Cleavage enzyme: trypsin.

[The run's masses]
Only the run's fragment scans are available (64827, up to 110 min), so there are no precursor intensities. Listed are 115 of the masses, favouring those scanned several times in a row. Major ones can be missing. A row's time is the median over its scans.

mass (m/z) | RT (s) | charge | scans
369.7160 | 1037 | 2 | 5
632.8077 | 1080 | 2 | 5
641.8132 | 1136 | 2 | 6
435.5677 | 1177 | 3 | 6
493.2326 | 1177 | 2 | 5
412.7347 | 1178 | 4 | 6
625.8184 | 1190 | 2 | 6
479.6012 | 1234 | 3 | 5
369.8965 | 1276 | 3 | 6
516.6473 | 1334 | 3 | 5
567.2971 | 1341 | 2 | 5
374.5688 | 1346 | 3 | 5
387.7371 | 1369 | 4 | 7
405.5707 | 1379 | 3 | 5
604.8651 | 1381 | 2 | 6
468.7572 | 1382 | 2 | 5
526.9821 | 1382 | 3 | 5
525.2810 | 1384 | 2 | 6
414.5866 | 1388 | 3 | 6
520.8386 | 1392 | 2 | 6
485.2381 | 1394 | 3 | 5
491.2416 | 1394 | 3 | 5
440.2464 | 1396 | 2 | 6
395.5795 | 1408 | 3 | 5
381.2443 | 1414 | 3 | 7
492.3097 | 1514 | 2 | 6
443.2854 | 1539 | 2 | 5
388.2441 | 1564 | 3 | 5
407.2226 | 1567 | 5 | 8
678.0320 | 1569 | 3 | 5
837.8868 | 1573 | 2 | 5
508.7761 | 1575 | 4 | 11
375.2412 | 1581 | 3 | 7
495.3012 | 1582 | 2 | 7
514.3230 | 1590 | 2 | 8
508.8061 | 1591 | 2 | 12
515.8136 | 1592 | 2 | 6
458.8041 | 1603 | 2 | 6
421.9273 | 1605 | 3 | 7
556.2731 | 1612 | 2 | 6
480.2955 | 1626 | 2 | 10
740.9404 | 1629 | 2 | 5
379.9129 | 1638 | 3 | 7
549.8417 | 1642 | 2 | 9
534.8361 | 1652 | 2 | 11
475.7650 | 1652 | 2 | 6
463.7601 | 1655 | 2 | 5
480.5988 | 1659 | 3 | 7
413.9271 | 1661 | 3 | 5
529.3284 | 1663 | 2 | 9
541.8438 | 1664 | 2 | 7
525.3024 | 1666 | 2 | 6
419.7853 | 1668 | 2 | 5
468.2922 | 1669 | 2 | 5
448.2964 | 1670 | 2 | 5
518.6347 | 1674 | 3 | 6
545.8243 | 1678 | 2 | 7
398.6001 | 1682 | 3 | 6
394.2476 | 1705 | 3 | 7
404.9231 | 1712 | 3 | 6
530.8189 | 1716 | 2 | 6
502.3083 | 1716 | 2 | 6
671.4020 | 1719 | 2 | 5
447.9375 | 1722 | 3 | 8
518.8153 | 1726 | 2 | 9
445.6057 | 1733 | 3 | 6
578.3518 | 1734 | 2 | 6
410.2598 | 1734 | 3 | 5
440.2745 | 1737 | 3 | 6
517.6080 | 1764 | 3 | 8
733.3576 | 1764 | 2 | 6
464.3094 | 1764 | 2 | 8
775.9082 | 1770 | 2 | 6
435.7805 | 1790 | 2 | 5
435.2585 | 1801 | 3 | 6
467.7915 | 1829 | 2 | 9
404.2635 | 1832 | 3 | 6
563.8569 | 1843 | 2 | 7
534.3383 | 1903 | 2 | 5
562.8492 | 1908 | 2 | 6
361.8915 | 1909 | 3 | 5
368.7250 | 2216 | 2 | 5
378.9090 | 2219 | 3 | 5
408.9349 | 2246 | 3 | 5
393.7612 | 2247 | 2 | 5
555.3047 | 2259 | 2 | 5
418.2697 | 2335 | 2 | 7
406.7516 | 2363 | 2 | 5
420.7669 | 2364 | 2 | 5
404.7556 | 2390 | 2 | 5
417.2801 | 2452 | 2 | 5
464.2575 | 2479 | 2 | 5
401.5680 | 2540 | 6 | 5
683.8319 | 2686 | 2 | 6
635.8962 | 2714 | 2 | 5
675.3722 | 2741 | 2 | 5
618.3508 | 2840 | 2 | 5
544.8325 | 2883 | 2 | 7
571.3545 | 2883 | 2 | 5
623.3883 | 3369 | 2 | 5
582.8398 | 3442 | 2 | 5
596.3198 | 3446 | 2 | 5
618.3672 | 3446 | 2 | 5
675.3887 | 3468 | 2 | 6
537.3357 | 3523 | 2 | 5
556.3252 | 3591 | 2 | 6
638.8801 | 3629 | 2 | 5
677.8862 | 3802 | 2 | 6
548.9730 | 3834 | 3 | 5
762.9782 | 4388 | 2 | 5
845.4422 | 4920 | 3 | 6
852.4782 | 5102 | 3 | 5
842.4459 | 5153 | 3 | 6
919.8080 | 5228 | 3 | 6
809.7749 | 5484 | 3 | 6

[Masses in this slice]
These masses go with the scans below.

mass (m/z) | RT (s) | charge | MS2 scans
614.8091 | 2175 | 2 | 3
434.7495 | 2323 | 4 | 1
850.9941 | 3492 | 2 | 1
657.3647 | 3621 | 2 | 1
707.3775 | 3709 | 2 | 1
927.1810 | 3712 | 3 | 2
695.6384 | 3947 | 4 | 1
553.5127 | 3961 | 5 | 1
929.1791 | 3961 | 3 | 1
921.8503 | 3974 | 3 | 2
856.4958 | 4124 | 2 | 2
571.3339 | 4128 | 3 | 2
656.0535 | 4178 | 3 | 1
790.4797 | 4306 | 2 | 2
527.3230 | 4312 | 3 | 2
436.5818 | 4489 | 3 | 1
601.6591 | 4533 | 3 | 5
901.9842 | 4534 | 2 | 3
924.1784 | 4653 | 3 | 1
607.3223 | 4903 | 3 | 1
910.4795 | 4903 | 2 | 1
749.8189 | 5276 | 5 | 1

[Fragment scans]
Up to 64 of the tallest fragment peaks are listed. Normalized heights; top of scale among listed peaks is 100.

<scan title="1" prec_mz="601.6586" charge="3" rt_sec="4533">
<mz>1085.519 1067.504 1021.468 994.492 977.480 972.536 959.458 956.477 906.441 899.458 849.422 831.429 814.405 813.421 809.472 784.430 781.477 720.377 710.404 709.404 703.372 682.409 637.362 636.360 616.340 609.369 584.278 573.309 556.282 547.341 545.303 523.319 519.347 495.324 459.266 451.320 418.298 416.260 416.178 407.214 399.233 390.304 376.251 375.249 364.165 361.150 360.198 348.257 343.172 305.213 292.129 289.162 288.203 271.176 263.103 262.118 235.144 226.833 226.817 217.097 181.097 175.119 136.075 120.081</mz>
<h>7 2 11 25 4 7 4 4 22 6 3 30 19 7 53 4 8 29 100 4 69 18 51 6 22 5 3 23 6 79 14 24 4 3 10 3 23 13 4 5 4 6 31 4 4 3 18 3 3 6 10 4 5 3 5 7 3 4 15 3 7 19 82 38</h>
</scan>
Ions assigned: 175.119 [y_1 +R], 288.203 [y_2 +L], 416.260 [y_3 +Q], 545.303 [y_4 +E], 616.340 [y_5 +A], 703.372 [y_6 +S], 831.429 [y_7 +Q], 994.492 [y_8 +Y], 418.298 [b_1 +(tmtpro)-I], 547.341 [b_2 +E], 710.404 [b_3 +Y], 809.472 [b_4 +V], 972.536 [b_5 +Y], 271.176 [y_2-NH3], 399.233 [y_3-NH3], 813.421 [y_7-H2O], 814.405 [y_7-NH3], 407.214 [y_7-H2O²⁺], 390.304 [a_1], 519.347 [a_2], 682.409 [a_3], 781.477 [a_4], 292.129 [int(YQ)], 416.178 [int(QSAE)], 136.075 [Imm-Y], 305.213 [tag ion]
Leading candidate: (tmtpro)-IEYVYQSAEQLR
Conf.: secure
Probable co-eluting peptide: (tmtpro)-AFNFDGEFNVANR, charge 3, m/z 602.30; its peaks: 289.162 [y_2], 360.198 [y_3], 459.266 [y_4], 523.319 [b_2], 573.309 [y_5], 637.362 [b_3], 720.377 [y_6], 784.430 [b_4], 849.422 [y_7], 899.458 [b_5], 906.441 [y_8], 956.477 [b_6], 1021.468 [y_9], 1085.519 [b_7]

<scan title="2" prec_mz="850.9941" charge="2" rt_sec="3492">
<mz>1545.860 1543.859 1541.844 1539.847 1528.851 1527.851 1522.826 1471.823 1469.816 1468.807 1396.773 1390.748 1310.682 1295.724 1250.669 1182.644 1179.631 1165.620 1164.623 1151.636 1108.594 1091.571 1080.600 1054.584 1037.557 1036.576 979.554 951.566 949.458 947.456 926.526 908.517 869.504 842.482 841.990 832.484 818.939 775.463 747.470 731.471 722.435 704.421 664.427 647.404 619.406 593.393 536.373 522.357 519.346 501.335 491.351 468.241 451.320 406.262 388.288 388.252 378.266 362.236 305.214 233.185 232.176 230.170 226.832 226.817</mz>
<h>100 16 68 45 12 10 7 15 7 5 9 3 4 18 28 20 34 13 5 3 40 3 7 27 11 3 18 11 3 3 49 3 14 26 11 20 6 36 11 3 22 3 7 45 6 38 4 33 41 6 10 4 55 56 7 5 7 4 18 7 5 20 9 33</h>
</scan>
Ions assigned: 451.320 [y_1 +K(tmtpro)], 522.357 [y_2 +A], 593.393 [y_3 +A], 722.435 [y_4 +E], 869.504 [y_5 +F], 926.526 [y_6 +G], 1054.584 [y_7 +Q], 1182.644 [y_8 +Q], 1295.724 [y_9 +I], 406.262 [b_1 +(tmtpro)-T], 519.346 [b_2 +I], 647.404 [b_3 +Q], 775.463 [b_4 +Q], 832.484 [b_5 +G], 979.554 [b_6 +F], 1108.594 [b_7 +E], 1179.631 [b_8 +A], 1250.669 [b_9 +A], 704.421 [y_4-H2O], 908.517 [y_6-H2O], 1036.576 [y_7-H2O], 1037.557 [y_7-NH3], 1164.623 [y_8-H2O], 1165.620 [y_8-NH3], 501.335 [b_2-H2O], 1091.571 [b_7-NH3], 378.266 [a_1], 491.351 [a_2], 619.406 [a_3], 747.470 [a_4], 1080.600 [a_7], 1151.636 [a_8], 841.990 [p-H2O²⁺], 842.482 [p-NH3²⁺], 305.214 [tag ion]
Leading candidate: (tmtpro)-TIQQGFEAAK(tmtpro)
Conf.: secure

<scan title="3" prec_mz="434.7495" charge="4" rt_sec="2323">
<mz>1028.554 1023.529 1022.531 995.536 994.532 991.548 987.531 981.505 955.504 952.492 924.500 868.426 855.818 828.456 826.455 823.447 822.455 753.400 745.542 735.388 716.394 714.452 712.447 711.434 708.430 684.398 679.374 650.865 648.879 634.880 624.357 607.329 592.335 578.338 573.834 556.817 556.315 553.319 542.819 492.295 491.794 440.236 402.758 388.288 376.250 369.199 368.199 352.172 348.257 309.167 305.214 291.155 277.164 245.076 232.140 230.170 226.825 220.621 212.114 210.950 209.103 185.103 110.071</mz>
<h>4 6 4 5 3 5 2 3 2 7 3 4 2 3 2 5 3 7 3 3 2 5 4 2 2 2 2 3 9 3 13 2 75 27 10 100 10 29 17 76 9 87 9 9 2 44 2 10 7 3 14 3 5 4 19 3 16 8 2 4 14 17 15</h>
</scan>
Ions assigned: 232.140 [y_2 +GR], 369.199 [y_3 +H], 185.103 [y_3²⁺], 440.236 [y_4 +A], 220.621 [y_4²⁺], 553.319 [y_5 +I], 277.164 [y_5²⁺], 624.357 [y_6 +A], 753.400 [y_7 +E], 868.426 [y_8 +D], 650.865 [y_9²⁺ +K(tmtpro)], 492.295 [b_3²⁺ +(tmtpro)-MK(tmtpro)D], 556.817 [b_4²⁺ +E], 592.335 [b_5²⁺ +A], 648.879 [b_6²⁺ +I], 684.398 [b_7²⁺ +A], 352.172 [y_3-NH3], 607.329 [y_6-NH3], 735.388 [y_7-H2O], 368.199 [y_7-H2O²⁺], 209.103 [int(AH)], 245.076 [int(DE)], 110.071 [Imm-H], 305.214 [tag ion]
Leading candidate: (tmtpro)-MK(tmtpro)DEAIAHGR
Conf.: secure

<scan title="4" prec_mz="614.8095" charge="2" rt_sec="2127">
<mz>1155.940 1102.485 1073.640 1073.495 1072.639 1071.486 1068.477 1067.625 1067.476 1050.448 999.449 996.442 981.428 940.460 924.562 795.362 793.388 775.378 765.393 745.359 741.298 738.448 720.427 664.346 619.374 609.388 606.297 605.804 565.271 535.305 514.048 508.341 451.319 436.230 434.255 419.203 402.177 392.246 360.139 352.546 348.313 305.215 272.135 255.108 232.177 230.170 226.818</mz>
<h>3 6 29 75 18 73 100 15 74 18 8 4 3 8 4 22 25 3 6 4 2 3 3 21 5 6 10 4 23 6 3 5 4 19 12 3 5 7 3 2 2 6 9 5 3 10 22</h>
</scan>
Ions assigned: 436.230 [y_3 +FNR], 565.271 [y_4 +E], 795.362 [y_6 +TE], 434.255 [b_1 +(tmtpro)-E], 535.305 [b_2 +T], 664.346 [b_3 +E], 793.388 [b_4 +E], 940.460 [b_5 +F], 272.135 [y_2-NH3], 419.203 [y_3-NH3], 775.378 [b_4-H2O], 765.393 [a_4], 605.804 [p-H2O²⁺], 606.297 [p-NH3²⁺], 360.139 [int(TEE)], 305.215 [tag ion]
Leading candidate: (tmtpro)-ETEEFNR
Conf.: secure

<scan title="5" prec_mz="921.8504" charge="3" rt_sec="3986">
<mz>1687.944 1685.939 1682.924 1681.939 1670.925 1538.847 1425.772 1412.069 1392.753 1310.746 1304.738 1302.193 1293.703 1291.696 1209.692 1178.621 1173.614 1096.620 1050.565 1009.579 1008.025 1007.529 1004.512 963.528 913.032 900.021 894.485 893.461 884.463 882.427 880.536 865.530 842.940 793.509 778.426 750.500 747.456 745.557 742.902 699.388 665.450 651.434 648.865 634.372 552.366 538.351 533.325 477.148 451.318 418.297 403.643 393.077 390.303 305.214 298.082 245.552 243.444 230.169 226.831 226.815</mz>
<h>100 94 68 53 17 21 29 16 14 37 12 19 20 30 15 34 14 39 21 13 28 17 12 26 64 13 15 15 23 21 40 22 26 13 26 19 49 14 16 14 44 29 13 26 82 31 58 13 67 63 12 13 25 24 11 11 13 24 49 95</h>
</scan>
Ions assigned: 451.318 [y_1 +K(tmtpro)], 538.351 [y_2 +S], 651.434 [y_3 +L], 750.500 [y_4 +V], 865.530 [y_5 +D], 648.865 [b_6²⁺], 699.388 [b_7²⁺ +T], 742.902 [b_8²⁺ +S], 778.426 [b_9²⁺ +A], 842.940 [b_10²⁺ +E], 893.461 [b_11²⁺ +T], 1007.529 [b_13²⁺ +ID], 884.463 [b_11-H2O²⁺], 305.214 [tag ion], 1008.025 [b_13²⁺ iso1]
Leading candidate: (tmtpro)-EK(tmtpro)GQMNTSAETIDVLSK(tmtpro)
Conf.: secure
Probable co-eluting peptide: (tmtpro)-IDTLSESQLTK(tmtpro), charge 2, m/z 922.04; its peaks: 533.325 [b_2], 552.366 [y_2], 634.372 [b_3], 665.450 [y_3], 747.456 [b_4], 793.509 [y_4], 880.536 [y_5], 963.528 [b_6], 1009.579 [y_6], 1050.565 [b_7], 1096.620 [y_7], 1178.621 [b_8], 1209.692 [y_8], 1291.696 [b_9], 1310.746 [y_9], 1392.753 [b_10], 1425.772 [y_10]

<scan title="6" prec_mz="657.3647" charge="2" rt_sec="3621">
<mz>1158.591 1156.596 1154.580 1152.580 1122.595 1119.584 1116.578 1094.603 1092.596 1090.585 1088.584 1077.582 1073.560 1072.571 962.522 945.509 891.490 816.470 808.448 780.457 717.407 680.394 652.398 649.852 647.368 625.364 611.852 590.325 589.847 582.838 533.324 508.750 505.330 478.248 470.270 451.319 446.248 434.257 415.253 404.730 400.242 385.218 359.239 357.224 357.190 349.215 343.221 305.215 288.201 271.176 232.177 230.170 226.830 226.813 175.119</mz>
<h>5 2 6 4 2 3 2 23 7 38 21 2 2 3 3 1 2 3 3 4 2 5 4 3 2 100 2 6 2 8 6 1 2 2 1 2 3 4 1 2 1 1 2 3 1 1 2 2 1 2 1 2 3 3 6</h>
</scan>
Ions assigned: 175.119 [y_1 +R], 288.201 [y_2 +L], 359.239 [y_3 +A], 434.257 [b_1 +(tmtpro)-E], 533.324 [b_2 +V], 680.394 [b_3 +F], 808.448 [b_4 +Q], 271.176 [y_2-NH3], 717.407 [y_6-CH4SO], 816.470 [y_7-CH4SO], 891.490 [b_5-CH4SO], 962.522 [b_6-CH4SO], 505.330 [a_2], 652.398 [a_3], 780.457 [a_4], 625.364 [p-CH4SO²⁺], 305.215 [tag ion]
Leading candidate: (tmtpro)-EVFQM(ox)ALR
Conf.: probable

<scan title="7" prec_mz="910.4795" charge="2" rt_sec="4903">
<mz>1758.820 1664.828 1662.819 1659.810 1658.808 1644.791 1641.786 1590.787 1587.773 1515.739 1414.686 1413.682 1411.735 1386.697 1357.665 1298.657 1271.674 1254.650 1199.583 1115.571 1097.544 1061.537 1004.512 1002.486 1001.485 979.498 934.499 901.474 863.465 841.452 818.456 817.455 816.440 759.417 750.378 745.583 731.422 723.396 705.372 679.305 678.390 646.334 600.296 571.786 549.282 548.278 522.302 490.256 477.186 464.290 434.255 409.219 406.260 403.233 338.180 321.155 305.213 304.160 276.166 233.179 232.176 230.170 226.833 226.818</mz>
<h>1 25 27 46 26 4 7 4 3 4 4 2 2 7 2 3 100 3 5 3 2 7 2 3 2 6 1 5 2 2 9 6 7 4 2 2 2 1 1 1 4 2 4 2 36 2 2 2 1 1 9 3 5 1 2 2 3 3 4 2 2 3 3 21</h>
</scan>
Ions assigned: 338.180 [y_2 +YR], 409.219 [y_3 +A], 522.302 [y_4 +L], 678.390 [y_6 +GV], 841.452 [y_7 +Y], 1004.512 [y_8 +Y], 1061.537 [y_9 +G], 1271.674 [y_11 +PL], 1386.697 [y_12 +D], 434.255 [b_1 +(tmtpro)-E], 549.282 [b_2 +D], 646.334 [b_3 +P], 759.417 [b_4 +L], 816.440 [b_5 +G], 979.498 [b_6 +Y], 1199.583 [b_8 +YG], 1298.657 [b_9 +V], 1411.735 [b_10 +L], 321.155 [y_2-NH3], 1254.650 [y_11-NH3], 406.260 [a_1], 731.422 [a_4], 901.474 [p-H2O²⁺], 305.213 [tag ion]
Leading candidate: (tmtpro)-EDPLGYYGVLAYR
Conf.: secure

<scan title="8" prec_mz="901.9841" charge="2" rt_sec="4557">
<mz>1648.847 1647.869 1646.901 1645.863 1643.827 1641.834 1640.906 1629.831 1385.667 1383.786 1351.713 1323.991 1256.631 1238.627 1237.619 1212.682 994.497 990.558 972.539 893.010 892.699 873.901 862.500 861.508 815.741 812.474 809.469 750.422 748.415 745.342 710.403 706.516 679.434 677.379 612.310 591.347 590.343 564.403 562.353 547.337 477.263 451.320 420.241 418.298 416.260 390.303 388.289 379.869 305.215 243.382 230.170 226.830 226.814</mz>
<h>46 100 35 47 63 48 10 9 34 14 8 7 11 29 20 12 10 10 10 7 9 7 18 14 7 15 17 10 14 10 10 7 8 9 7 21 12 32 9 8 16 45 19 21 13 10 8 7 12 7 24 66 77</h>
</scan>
Same neutral mass as scan 1, at another charge and at about the same time. Recurring here: scan 1's b_1, b_2, b_3, b_4, b_5, y_3 and y_8.
Ions assigned: 416.260 [y_3 +QLR], 994.497 [y_8], 1256.631 [y_10 +YV], 1385.667 [y_11 +E], 418.298 [b_1 +(tmtpro)-I], 547.337 [b_2 +E], 710.403 [b_3 +Y], 809.469 [b_4 +V], 972.539 [b_5 +Y], 1238.627 [y_10-H2O], 390.303 [a_1], 305.215 [tag ion]
Leading candidate: (tmtpro)-IEYVYQSAEQLR
Conf.: secure

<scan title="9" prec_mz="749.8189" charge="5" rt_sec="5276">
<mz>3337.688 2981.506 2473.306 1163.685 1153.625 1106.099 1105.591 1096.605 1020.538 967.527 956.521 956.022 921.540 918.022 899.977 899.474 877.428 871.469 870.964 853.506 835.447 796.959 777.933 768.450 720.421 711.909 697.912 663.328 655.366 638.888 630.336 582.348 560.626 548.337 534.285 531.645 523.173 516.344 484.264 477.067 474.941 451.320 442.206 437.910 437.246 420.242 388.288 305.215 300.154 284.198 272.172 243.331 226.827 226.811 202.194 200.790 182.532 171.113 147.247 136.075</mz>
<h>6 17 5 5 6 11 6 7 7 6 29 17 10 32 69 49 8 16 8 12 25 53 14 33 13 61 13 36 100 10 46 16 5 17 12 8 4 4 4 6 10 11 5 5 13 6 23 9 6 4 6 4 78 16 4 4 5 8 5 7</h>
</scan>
Ions assigned: 272.172 [y_2 +PR], 630.336 [y_5 +PFN], 1163.685 [y_7 +TK(tmtpro)], 582.348 [y_7²⁺], 638.888 [y_8²⁺ +I], 720.421 [y_9²⁺ +Y], 777.933 [y_10²⁺ +D], 835.447 [y_11²⁺ +D], 870.964 [y_12²⁺ +A], 899.474 [y_13²⁺ +G], 956.022 [y_14²⁺ +I], 1020.538 [y_15²⁺ +E], 1105.591 [y_17²⁺ +GL], 420.242 [b_1 +(tmtpro)-D], 534.285 [b_2 +N], 663.328 [b_3 +E], 877.428 [b_5 +VD], 655.366 [b_6²⁺ +K(tmtpro)], 711.909 [b_7²⁺ +I], 768.450 [b_8²⁺ +L], 796.959 [b_9²⁺ +G], 853.506 [b_10²⁺ +L], 918.022 [b_11²⁺ +E], 1153.625 [b_16²⁺], 171.113 [int(LG)], 284.198 [int(ILG)], 300.154 [int(GLE)], 548.337 [int(DK(tmtpro))], 136.075 [Imm-Y], 305.215 [tag ion], 871.469 [y_12²⁺ iso1], 899.977 [y_13²⁺ iso1], 956.521 [y_14²⁺ iso1], 1106.099 [y_17²⁺ iso1]
Leading candidate: (tmtpro)-DNEVDK(tmtpro)ILGLEIGADDYITK(tmtpro)PFNPR
Conf.: secure

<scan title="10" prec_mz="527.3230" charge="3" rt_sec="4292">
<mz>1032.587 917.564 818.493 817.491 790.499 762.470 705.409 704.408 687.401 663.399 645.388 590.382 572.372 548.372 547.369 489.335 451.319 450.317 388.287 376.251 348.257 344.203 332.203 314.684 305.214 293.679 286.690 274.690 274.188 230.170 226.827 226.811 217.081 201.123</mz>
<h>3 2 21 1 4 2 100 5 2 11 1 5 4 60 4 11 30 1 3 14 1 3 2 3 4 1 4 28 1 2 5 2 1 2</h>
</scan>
Ions assigned: 451.319 [y_1 +K(tmtpro)], 548.372 [y_2 +P], 274.690 [y_2²⁺], 663.399 [y_3 +D], 332.203 [y_3²⁺], 762.470 [y_4 +V], 376.251 [b_1 +(tmtpro)-A], 489.335 [b_2 +L], 590.382 [b_3 +T], 705.409 [b_4 +D], 818.493 [b_5 +I], 917.564 [b_6 +V], 1032.587 [b_7 +D], 645.388 [y_3-H2O], 572.372 [b_3-H2O], 687.401 [b_4-H2O], 348.257 [a_1], 790.499 [a_5], 217.081 [int(TD)], 305.214 [tag ion]
Leading candidate: (tmtpro)-ALTDIVDPK(tmtpro)
Conf.: secure

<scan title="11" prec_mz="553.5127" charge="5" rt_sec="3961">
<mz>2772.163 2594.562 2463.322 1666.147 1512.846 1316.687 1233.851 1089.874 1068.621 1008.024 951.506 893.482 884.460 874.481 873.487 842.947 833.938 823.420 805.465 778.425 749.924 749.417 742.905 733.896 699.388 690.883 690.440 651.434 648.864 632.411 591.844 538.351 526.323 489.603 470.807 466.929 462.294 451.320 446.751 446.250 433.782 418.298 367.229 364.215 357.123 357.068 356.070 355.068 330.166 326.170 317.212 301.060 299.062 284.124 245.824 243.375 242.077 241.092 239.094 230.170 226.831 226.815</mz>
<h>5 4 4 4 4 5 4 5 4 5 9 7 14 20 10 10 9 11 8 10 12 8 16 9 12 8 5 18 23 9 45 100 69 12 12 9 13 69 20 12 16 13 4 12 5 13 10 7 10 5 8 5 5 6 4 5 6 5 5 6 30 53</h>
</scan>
The same neutral mass as scan 5, at another charge and at about the same time. Recurring here: that scan's b_6²⁺, b_7²⁺, b_8²⁺, b_9²⁺, b_10²⁺, y_1, y_2 and y_3.
Ions assigned: 451.320 [y_1 +K(tmtpro)], 538.351 [y_2 +S], 651.434 [y_3 +L], 433.782 [b_2²⁺ +(tmtpro)-EK(tmtpro)], 462.294 [b_3²⁺ +G], 526.323 [b_4²⁺ +Q], 591.844 [b_5²⁺ +M], 648.864 [b_6²⁺ +N], 699.388 [b_7²⁺ +T], 742.905 [b_8²⁺ +S], 778.425 [b_9²⁺ +A], 842.947 [b_10²⁺ +E], 733.896 [b_8-H2O²⁺], 833.938 [b_10-H2O²⁺], 884.460 [b_11-H2O²⁺], 330.166 [int(TID)]
Leading candidate: (tmtpro)-EK(tmtpro)GQMNTSAETIDVLSK(tmtpro)
Conf.: secure

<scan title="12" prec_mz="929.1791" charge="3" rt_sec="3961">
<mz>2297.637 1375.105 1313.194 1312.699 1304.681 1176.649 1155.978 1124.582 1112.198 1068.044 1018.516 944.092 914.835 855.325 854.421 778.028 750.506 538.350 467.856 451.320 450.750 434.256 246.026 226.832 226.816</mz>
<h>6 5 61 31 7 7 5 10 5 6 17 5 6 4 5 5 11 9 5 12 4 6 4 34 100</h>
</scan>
Ions assigned: 451.320 [y_1 +K(tmtpro)], 538.350 [y_2 +S], 750.506 [y_4 +VL], 1176.649 [y_16²⁺], 434.256 [b_1 +(tmtpro)-E], 1018.516 [b_13²⁺], 1068.044 [b_14²⁺ +V], 1124.582 [b_15²⁺ +L]
Leading candidate: (tmtpro)-EK(tmtpro)GQMNTSAETIDVLSK(tmtpro) plus a sodium ion in place of a proton (+21.982 Da), site not determined
Conf.: uncertain

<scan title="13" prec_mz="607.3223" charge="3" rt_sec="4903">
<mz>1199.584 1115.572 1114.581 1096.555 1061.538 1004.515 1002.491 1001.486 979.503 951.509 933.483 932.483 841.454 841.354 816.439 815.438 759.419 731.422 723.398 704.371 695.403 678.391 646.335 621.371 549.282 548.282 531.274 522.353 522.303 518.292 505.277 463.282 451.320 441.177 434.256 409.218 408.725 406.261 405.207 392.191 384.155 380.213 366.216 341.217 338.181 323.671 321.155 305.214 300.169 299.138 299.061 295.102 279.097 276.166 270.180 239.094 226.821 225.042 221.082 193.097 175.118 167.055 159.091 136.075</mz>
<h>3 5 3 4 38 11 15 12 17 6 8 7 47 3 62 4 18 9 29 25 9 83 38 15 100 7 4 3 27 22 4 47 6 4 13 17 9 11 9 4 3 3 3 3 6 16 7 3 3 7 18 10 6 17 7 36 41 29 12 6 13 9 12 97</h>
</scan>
Same neutral mass as scan 7, at another charge and at about the same time. The peaks in common include that scan's b_8, y_2, y_3, y_4, y_6, y_7, y_8 and y_9.
Ions assigned: 175.118 [y_1 +R], 338.181 [y_2 +Y], 409.218 [y_3 +A], 522.303 [y_4 +L], 621.371 [y_5 +V], 678.391 [y_6 +G], 841.454 [y_7 +Y], 1004.515 [y_8 +Y], 1061.538 [y_9 +G], 531.274 [y_9²⁺], 434.256 [b_1 +(tmtpro)-E], 549.282 [b_2 +D], 646.335 [b_3 +P], 759.419 [b_4 +L], 816.439 [b_5 +G], 979.503 [b_6 +Y], 1199.584 [b_8 +YG], 321.155 [y_2-NH3], 392.191 [y_3-NH3], 505.277 [y_4-NH3], 406.261 [a_1], 731.422 [a_4], 951.509 [a_6], 270.180 [int(GVL)], 341.217 [int(GVLA)], 384.155 [int(GYY)], 441.177 [int(GYYG)], 136.075 [Imm-Y], 305.214 [tag ion]
Leading candidate: (tmtpro)-EDPLGYYGVLAYR
Conf.: secure

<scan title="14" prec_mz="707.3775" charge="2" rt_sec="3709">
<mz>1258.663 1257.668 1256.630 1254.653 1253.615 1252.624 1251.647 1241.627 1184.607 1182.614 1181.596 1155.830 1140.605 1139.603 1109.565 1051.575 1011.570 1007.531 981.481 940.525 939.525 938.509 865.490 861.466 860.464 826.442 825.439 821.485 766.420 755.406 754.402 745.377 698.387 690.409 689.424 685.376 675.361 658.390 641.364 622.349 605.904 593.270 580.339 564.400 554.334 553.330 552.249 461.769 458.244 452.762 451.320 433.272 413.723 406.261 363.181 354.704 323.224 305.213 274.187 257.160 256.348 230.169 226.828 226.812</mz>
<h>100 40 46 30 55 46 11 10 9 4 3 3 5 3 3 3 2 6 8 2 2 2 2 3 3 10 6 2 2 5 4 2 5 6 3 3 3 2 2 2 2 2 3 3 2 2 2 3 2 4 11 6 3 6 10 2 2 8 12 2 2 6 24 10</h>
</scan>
Ions assigned: 363.181 [y_3 +MGR], 593.270 [y_5 +TE], 981.481 [y_8 +FQL], 433.272 [b_1 +(tmtpro)-Q], 580.339 [b_2 +F], 821.485 [b_4 +QL], 1051.575 [b_6 +TE], 1182.614 [b_7 +M], 305.213 [tag ion]
Leading candidate: (tmtpro)-QFQLTEMGR
Conf.: probable

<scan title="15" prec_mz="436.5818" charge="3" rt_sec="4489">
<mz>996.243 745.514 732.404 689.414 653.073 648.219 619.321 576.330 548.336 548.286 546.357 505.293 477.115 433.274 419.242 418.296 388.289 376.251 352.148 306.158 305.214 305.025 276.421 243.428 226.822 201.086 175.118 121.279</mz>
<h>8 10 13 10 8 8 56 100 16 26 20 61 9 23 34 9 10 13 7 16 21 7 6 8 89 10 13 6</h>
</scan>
Ions assigned: 175.118 [y_1 +R], 306.158 [y_2 +M], 419.242 [y_3 +I], 548.286 [y_4 +E], 619.321 [y_5 +A], 732.404 [y_6 +L], 376.251 [b_1 +(tmtpro)-A], 505.293 [b_2 +E], 576.330 [b_3 +A], 689.414 [b_4 +L], 548.336 [a_3], 201.086 [int(EA)], 305.214 [tag ion]
Leading candidate: (tmtpro)-AEALAEIMR
Conf.: secure

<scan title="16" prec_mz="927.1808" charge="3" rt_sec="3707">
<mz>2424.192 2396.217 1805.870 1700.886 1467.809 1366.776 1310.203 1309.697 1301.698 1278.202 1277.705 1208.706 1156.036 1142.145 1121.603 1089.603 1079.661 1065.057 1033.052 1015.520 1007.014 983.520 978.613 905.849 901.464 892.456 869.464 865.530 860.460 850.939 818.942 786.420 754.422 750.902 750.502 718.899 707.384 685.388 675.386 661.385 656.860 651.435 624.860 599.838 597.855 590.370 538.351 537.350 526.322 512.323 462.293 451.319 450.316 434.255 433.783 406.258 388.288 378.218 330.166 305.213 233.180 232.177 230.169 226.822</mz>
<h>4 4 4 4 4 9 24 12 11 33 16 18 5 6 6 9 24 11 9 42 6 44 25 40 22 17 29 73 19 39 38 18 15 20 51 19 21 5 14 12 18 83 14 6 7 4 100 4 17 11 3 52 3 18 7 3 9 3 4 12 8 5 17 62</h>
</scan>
Compared with scan 5, the neutral mass is about 15.99 Da heavier. Recurring here: scan 5's y_1, y_2, y_3, y_4 and y_5. Moved by the same mass, divided by the ion's charge: scan 5's b_6²⁺ to 656.860, b_7²⁺ to 707.384, b_8²⁺ to 750.902, b_9²⁺ to 786.420, b_10²⁺ to 850.939.
Ions assigned: 451.319 [y_1 +K(tmtpro)], 538.351 [y_2 +S], 651.435 [y_3 +L], 750.502 [y_4 +V], 865.530 [y_5 +D], 978.613 [y_6 +I], 1079.661 [y_7 +T], 1208.706 [y_8 +E], 1366.776 [y_10 +SA], 1467.809 [y_11 +T], 434.255 [b_1 +(tmtpro)-E], 433.783 [b_2²⁺ +K(tmtpro)], 462.293 [b_3²⁺ +G], 526.322 [b_4²⁺ +Q], 599.838 [b_5²⁺ +M(ox)], 656.860 [b_6²⁺ +N], 707.384 [b_7²⁺ +T], 750.902 [b_8²⁺ +S], 786.420 [b_9²⁺ +A], 1700.886 [b_10 +E], 850.939 [b_10²⁺], 901.464 [b_11²⁺ +T], 1015.520 [b_13²⁺ +ID], 1065.057 [b_14²⁺ +V], 1121.603 [b_15²⁺ +L], 892.456 [b_11-H2O²⁺], 1007.014 [b_13-NH3²⁺], 406.258 [a_1], 905.849 [p-CH4SO³⁺], 330.166 [int(TID)], 305.213 [tag ion]
Leading candidate: (tmtpro)-EK(tmtpro)GQM(ox)NTSAETIDVLSK(tmtpro)
Conf.: secure

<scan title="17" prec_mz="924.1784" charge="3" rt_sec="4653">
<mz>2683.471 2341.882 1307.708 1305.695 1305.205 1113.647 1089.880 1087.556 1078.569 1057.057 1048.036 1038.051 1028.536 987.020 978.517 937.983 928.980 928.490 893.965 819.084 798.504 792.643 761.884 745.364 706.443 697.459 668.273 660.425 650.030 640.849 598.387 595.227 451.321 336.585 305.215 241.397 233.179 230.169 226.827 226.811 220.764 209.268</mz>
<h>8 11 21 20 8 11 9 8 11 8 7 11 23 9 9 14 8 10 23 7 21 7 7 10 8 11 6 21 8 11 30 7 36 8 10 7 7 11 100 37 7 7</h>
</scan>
Ions assigned: 451.321 [y_1 +K(tmtpro)], 598.387 [y_2 +F], 697.459 [y_3 +V], 798.504 [y_4 +T], 1113.647 [y_7 +ESV], 660.425 [b_3 +(tmtpro)-ELI], 640.849 [b_8²⁺], 893.965 [b_12²⁺], 987.020 [b_14²⁺ +SV], 928.980 [b_13-NH3²⁺], 1028.536 [b_15-H2O²⁺], 1078.569 [b_16-NH3²⁺], 305.215 [tag ion]
Leading candidate: (tmtpro)-ELIPHRDDTYLESVTVFK(tmtpro)
Conf.: probable

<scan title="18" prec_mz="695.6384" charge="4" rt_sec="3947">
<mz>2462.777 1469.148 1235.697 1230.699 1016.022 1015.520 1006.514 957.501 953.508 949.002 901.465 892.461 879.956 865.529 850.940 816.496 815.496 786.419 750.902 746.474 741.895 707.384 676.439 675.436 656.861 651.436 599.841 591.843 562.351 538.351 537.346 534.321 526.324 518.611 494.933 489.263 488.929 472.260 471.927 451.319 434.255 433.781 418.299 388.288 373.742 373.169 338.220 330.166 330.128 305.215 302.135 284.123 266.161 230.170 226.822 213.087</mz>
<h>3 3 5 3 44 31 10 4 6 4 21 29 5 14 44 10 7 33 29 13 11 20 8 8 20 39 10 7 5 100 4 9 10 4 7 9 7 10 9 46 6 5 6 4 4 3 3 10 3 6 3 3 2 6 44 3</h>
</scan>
The same neutral mass as scan 16, at another charge, but 4 min later. Recurring here: that scan's b_9²⁺, b_10²⁺, b_11²⁺, b_13²⁺, y_1, y_2, y_3 and y_5.
Ions assigned: 451.319 [y_1 +K(tmtpro)], 538.351 [y_2 +S], 651.436 [y_3 +L], 865.529 [y_5 +DV], 957.501 [y_15²⁺], 434.255 [b_1 +(tmtpro)-E], 433.781 [b_2²⁺ +K(tmtpro)], 526.324 [b_4²⁺ +GQ], 599.841 [b_5²⁺ +M(ox)], 656.861 [b_6²⁺ +N], 707.384 [b_7²⁺ +T], 750.902 [b_8²⁺ +S], 786.419 [b_9²⁺ +A], 850.940 [b_10²⁺ +E], 901.465 [b_11²⁺ +T], 1015.520 [b_13²⁺ +ID], 741.895 [b_8-H2O²⁺], 892.461 [b_11-H2O²⁺], 949.002 [b_12-H2O²⁺], 1006.514 [b_13-H2O²⁺], 284.123 [int(AET-H2O)], 302.135 [int(AET)], 330.166 [int(TID)], 305.215 [tag ion], 1016.022 [b_13²⁺ iso1]
Leading candidate: (tmtpro)-EK(tmtpro)GQM(ox)NTSAETIDVLSK(tmtpro)
Conf.: secure

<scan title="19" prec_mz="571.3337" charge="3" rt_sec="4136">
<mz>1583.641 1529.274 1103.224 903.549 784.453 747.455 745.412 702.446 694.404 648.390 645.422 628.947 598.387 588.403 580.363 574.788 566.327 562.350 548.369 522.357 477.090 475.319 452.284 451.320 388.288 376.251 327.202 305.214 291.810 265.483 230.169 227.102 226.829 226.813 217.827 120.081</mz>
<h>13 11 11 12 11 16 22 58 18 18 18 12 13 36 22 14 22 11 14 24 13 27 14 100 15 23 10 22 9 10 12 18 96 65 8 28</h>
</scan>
Ions assigned: 451.320 [y_1 +K(tmtpro)], 580.363 [y_2 +E], 784.453 [y_4 +GF], 376.251 [b_1 +(tmtpro)-A], 475.319 [b_2 +V], 588.403 [b_3 +L], 702.446 [b_4 +N], 562.350 [y_2-H2O], 327.202 [int(VLN)], 120.081 [Imm-F], 305.214 [tag ion]
Leading candidate: (tmtpro)-AVLNPEGFEK(tmtpro)
Conf.: secure

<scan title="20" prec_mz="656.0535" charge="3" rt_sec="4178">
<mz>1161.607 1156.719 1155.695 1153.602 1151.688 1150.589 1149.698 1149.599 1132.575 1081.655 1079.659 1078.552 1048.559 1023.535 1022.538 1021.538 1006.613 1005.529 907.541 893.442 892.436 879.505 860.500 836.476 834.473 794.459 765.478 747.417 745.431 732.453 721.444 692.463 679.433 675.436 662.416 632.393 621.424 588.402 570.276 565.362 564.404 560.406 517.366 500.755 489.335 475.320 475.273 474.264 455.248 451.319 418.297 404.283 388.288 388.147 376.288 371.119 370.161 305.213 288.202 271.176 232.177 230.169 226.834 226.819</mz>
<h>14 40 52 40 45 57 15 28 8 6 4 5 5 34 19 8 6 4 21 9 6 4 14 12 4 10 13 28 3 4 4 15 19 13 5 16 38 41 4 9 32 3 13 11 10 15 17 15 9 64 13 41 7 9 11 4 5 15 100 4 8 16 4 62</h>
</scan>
Ions assigned: 451.319 [y_1 +K(tmtpro)], 564.404 [y_2 +I], 621.424 [y_3 +G], 692.463 [y_4 +A], 404.283 [b_1 +(tmtpro)-V], 475.320 [b_2 +A], 588.402 [b_3 +I], 675.436 [b_4 +S], 732.453 [b_5 +G], 1161.607 [b_9], 376.288 [a_1], 560.406 [a_3], 388.147 [int(SGQD)], 305.213 [tag ion]
Leading candidate: (tmtpro)-VAISGQDADLAGIK(tmtpro)
Conf.: secure

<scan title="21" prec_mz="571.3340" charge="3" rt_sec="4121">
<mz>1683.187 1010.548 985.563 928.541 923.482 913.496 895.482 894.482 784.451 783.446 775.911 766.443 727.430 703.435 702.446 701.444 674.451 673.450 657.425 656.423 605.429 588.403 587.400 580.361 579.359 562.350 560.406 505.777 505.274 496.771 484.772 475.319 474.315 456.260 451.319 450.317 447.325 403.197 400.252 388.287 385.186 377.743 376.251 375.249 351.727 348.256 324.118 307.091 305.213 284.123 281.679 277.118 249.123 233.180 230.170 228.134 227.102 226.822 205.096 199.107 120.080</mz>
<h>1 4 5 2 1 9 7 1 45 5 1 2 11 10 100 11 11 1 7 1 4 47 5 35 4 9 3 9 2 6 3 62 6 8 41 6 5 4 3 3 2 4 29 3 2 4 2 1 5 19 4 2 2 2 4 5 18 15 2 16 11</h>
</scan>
The same precursor as scan 19 and at about the same time. The peaks in common include scan 19's b_1, b_2, b_3, b_4, y_1, y_2 and y_4.
Ions assigned: 451.319 [y_1 +K(tmtpro)], 580.361 [y_2 +E], 727.430 [y_3 +F], 784.451 [y_4 +G], 913.496 [y_5 +E], 1010.548 [y_6 +P], 505.777 [y_6²⁺], 376.251 [b_1 +(tmtpro)-A], 475.319 [b_2 +V], 588.403 [b_3 +L], 702.446 [b_4 +N], 928.541 [b_6 +PE], 985.563 [b_7 +G], 562.350 [y_2-H2O], 281.679 [y_2-H2O²⁺], 766.443 [y_4-H2O], 895.482 [y_5-H2O], 496.771 [y_6-H2O²⁺], 348.256 [a_1], 447.325 [a_2], 560.406 [a_3], 674.451 [a_4], 199.107 [int(PE-CO)], 205.096 [int(GF)], 227.102 [int(PE)], 228.134 [int(LN)], 249.123 [int(FE-CO)], 277.118 [int(FE)], 284.123 [int(PEG)], 120.080 [Imm-F], 305.213 [tag ion]
Leading candidate: (tmtpro)-AVLNPEGFEK(tmtpro)
Conf.: secure

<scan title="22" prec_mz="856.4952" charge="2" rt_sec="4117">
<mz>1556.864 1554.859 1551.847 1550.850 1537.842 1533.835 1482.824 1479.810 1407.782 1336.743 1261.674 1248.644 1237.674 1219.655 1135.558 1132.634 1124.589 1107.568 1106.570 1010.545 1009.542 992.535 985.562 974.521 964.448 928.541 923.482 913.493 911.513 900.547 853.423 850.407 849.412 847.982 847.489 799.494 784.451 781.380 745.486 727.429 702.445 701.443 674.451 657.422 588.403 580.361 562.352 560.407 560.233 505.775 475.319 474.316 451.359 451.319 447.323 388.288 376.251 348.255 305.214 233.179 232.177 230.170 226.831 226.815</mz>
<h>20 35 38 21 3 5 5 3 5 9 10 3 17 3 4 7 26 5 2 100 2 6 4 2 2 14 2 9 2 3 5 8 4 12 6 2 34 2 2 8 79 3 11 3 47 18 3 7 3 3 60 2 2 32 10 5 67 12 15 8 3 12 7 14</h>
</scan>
Same neutral mass as scan 19, at another charge and at about the same time. The peaks in common include scan 19's b_1, b_2, b_3, b_4, y_1, y_2 and y_4.
Ions assigned: 451.319 [y_1 +K(tmtpro)], 580.361 [y_2 +E], 727.429 [y_3 +F], 784.451 [y_4 +G], 913.493 [y_5 +E], 1010.545 [y_6 +P], 505.775 [y_6²⁺], 1124.589 [y_7 +N], 1237.674 [y_8 +L], 1336.743 [y_9 +V], 376.251 [b_1 +(tmtpro)-A], 475.319 [b_2 +V], 588.403 [b_3 +L], 702.445 [b_4 +N], 799.494 [b_5 +P], 928.541 [b_6 +E], 985.562 [b_7 +G], 1132.634 [b_8 +F], 1261.674 [b_9 +E], 562.352 [y_2-H2O], 992.535 [y_6-H2O], 1106.570 [y_7-H2O], 1107.568 [y_7-NH3], 1219.655 [y_8-H2O], 911.513 [b_6-NH3], 348.255 [a_1], 447.323 [a_2], 560.407 [a_3], 674.451 [a_4], 900.547 [a_6], 847.489 [p-H2O²⁺], 847.982 [p-NH3²⁺], 560.233 [int(PEGFE)], 305.214 [tag ion]
Leading candidate: (tmtpro)-AVLNPEGFEK(tmtpro)
Conf.: secure

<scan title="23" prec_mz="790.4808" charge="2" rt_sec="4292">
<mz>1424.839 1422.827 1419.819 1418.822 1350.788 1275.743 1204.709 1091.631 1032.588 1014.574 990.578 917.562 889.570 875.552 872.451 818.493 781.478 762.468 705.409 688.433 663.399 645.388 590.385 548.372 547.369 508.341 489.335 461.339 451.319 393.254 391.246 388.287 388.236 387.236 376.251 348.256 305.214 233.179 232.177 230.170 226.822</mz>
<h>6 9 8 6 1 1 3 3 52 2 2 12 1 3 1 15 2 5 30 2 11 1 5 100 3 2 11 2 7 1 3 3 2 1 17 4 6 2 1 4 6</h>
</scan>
The same neutral mass as scan 10, in a different charge state and at about the same time. Recurring here: scan 10's b_4, b_5, b_6, b_7, y_1, y_2, y_3 and y_4.
Ions assigned: 451.319 [y_1 +K(tmtpro)], 548.372 [y_2 +P], 663.399 [y_3 +D], 762.468 [y_4 +V], 875.552 [y_5 +I], 990.578 [y_6 +D], 1091.631 [y_7 +T], 1204.709 [y_8 +L], 376.251 [b_1 +(tmtpro)-A], 489.335 [b_2 +L], 590.385 [b_3 +T], 705.409 [b_4 +D], 818.493 [b_5 +I], 917.562 [b_6 +V], 1032.588 [b_7 +D], 645.388 [y_3-H2O], 1014.574 [b_7-H2O], 348.256 [a_1], 461.339 [a_2], 889.570 [a_6], 781.478 [p-H2O²⁺], 305.214 [tag ion]
Leading candidate: (tmtpro)-ALTDIVDPK(tmtpro)
Conf.: secure

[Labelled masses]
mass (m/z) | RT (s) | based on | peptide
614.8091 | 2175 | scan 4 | (tmtpro)-ETEEFNR
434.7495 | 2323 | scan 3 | (tmtpro)-MK(tmtpro)DEAIAHGR
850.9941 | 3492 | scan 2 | (tmtpro)-TIQQGFEAAK(tmtpro)
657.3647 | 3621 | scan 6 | (tmtpro)-EVFQM(ox)ALR
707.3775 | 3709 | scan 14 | (tmtpro)-QFQLTEMGR
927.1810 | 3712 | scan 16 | (tmtpro)-EK(tmtpro)GQM(ox)NTSAETIDVLSK(tmtpro)
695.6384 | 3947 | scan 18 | (tmtpro)-EK(tmtpro)GQM(ox)NTSAETIDVLSK(tmtpro)
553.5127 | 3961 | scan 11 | (tmtpro)-EK(tmtpro)GQMNTSAETIDVLSK(tmtpro)
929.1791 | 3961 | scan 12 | (tmtpro)-EK(tmtpro)GQMNTSAETIDVLSK(tmtpro) with a sodium ion in place of a proton (+21.982 Da); the site is not settled (only a guess)
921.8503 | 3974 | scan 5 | (tmtpro)-EK(tmtpro)GQMNTSAETIDVLSK(tmtpro)
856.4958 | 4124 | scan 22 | (tmtpro)-AVLNPEGFEK(tmtpro)
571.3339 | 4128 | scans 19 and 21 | (tmtpro)-AVLNPEGFEK(tmtpro)
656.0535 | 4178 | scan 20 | (tmtpro)-VAISGQDADLAGIK(tmtpro)
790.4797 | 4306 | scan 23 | (tmtpro)-ALTDIVDPK(tmtpro)
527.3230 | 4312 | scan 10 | (tmtpro)-ALTDIVDPK(tmtpro)
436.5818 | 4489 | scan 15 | (tmtpro)-AEALAEIMR
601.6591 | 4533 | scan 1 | (tmtpro)-IEYVYQSAEQLR
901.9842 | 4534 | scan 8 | (tmtpro)-IEYVYQSAEQLR
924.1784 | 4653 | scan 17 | (tmtpro)-ELIPHRDDTYLESVTVFK(tmtpro)
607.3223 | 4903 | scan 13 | (tmtpro)-EDPLGYYGVLAYR
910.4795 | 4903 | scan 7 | (tmtpro)-EDPLGYYGVLAYR
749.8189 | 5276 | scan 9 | (tmtpro)-DNEVDK(tmtpro)ILGLEIGADDYITK(tmtpro)PFNPR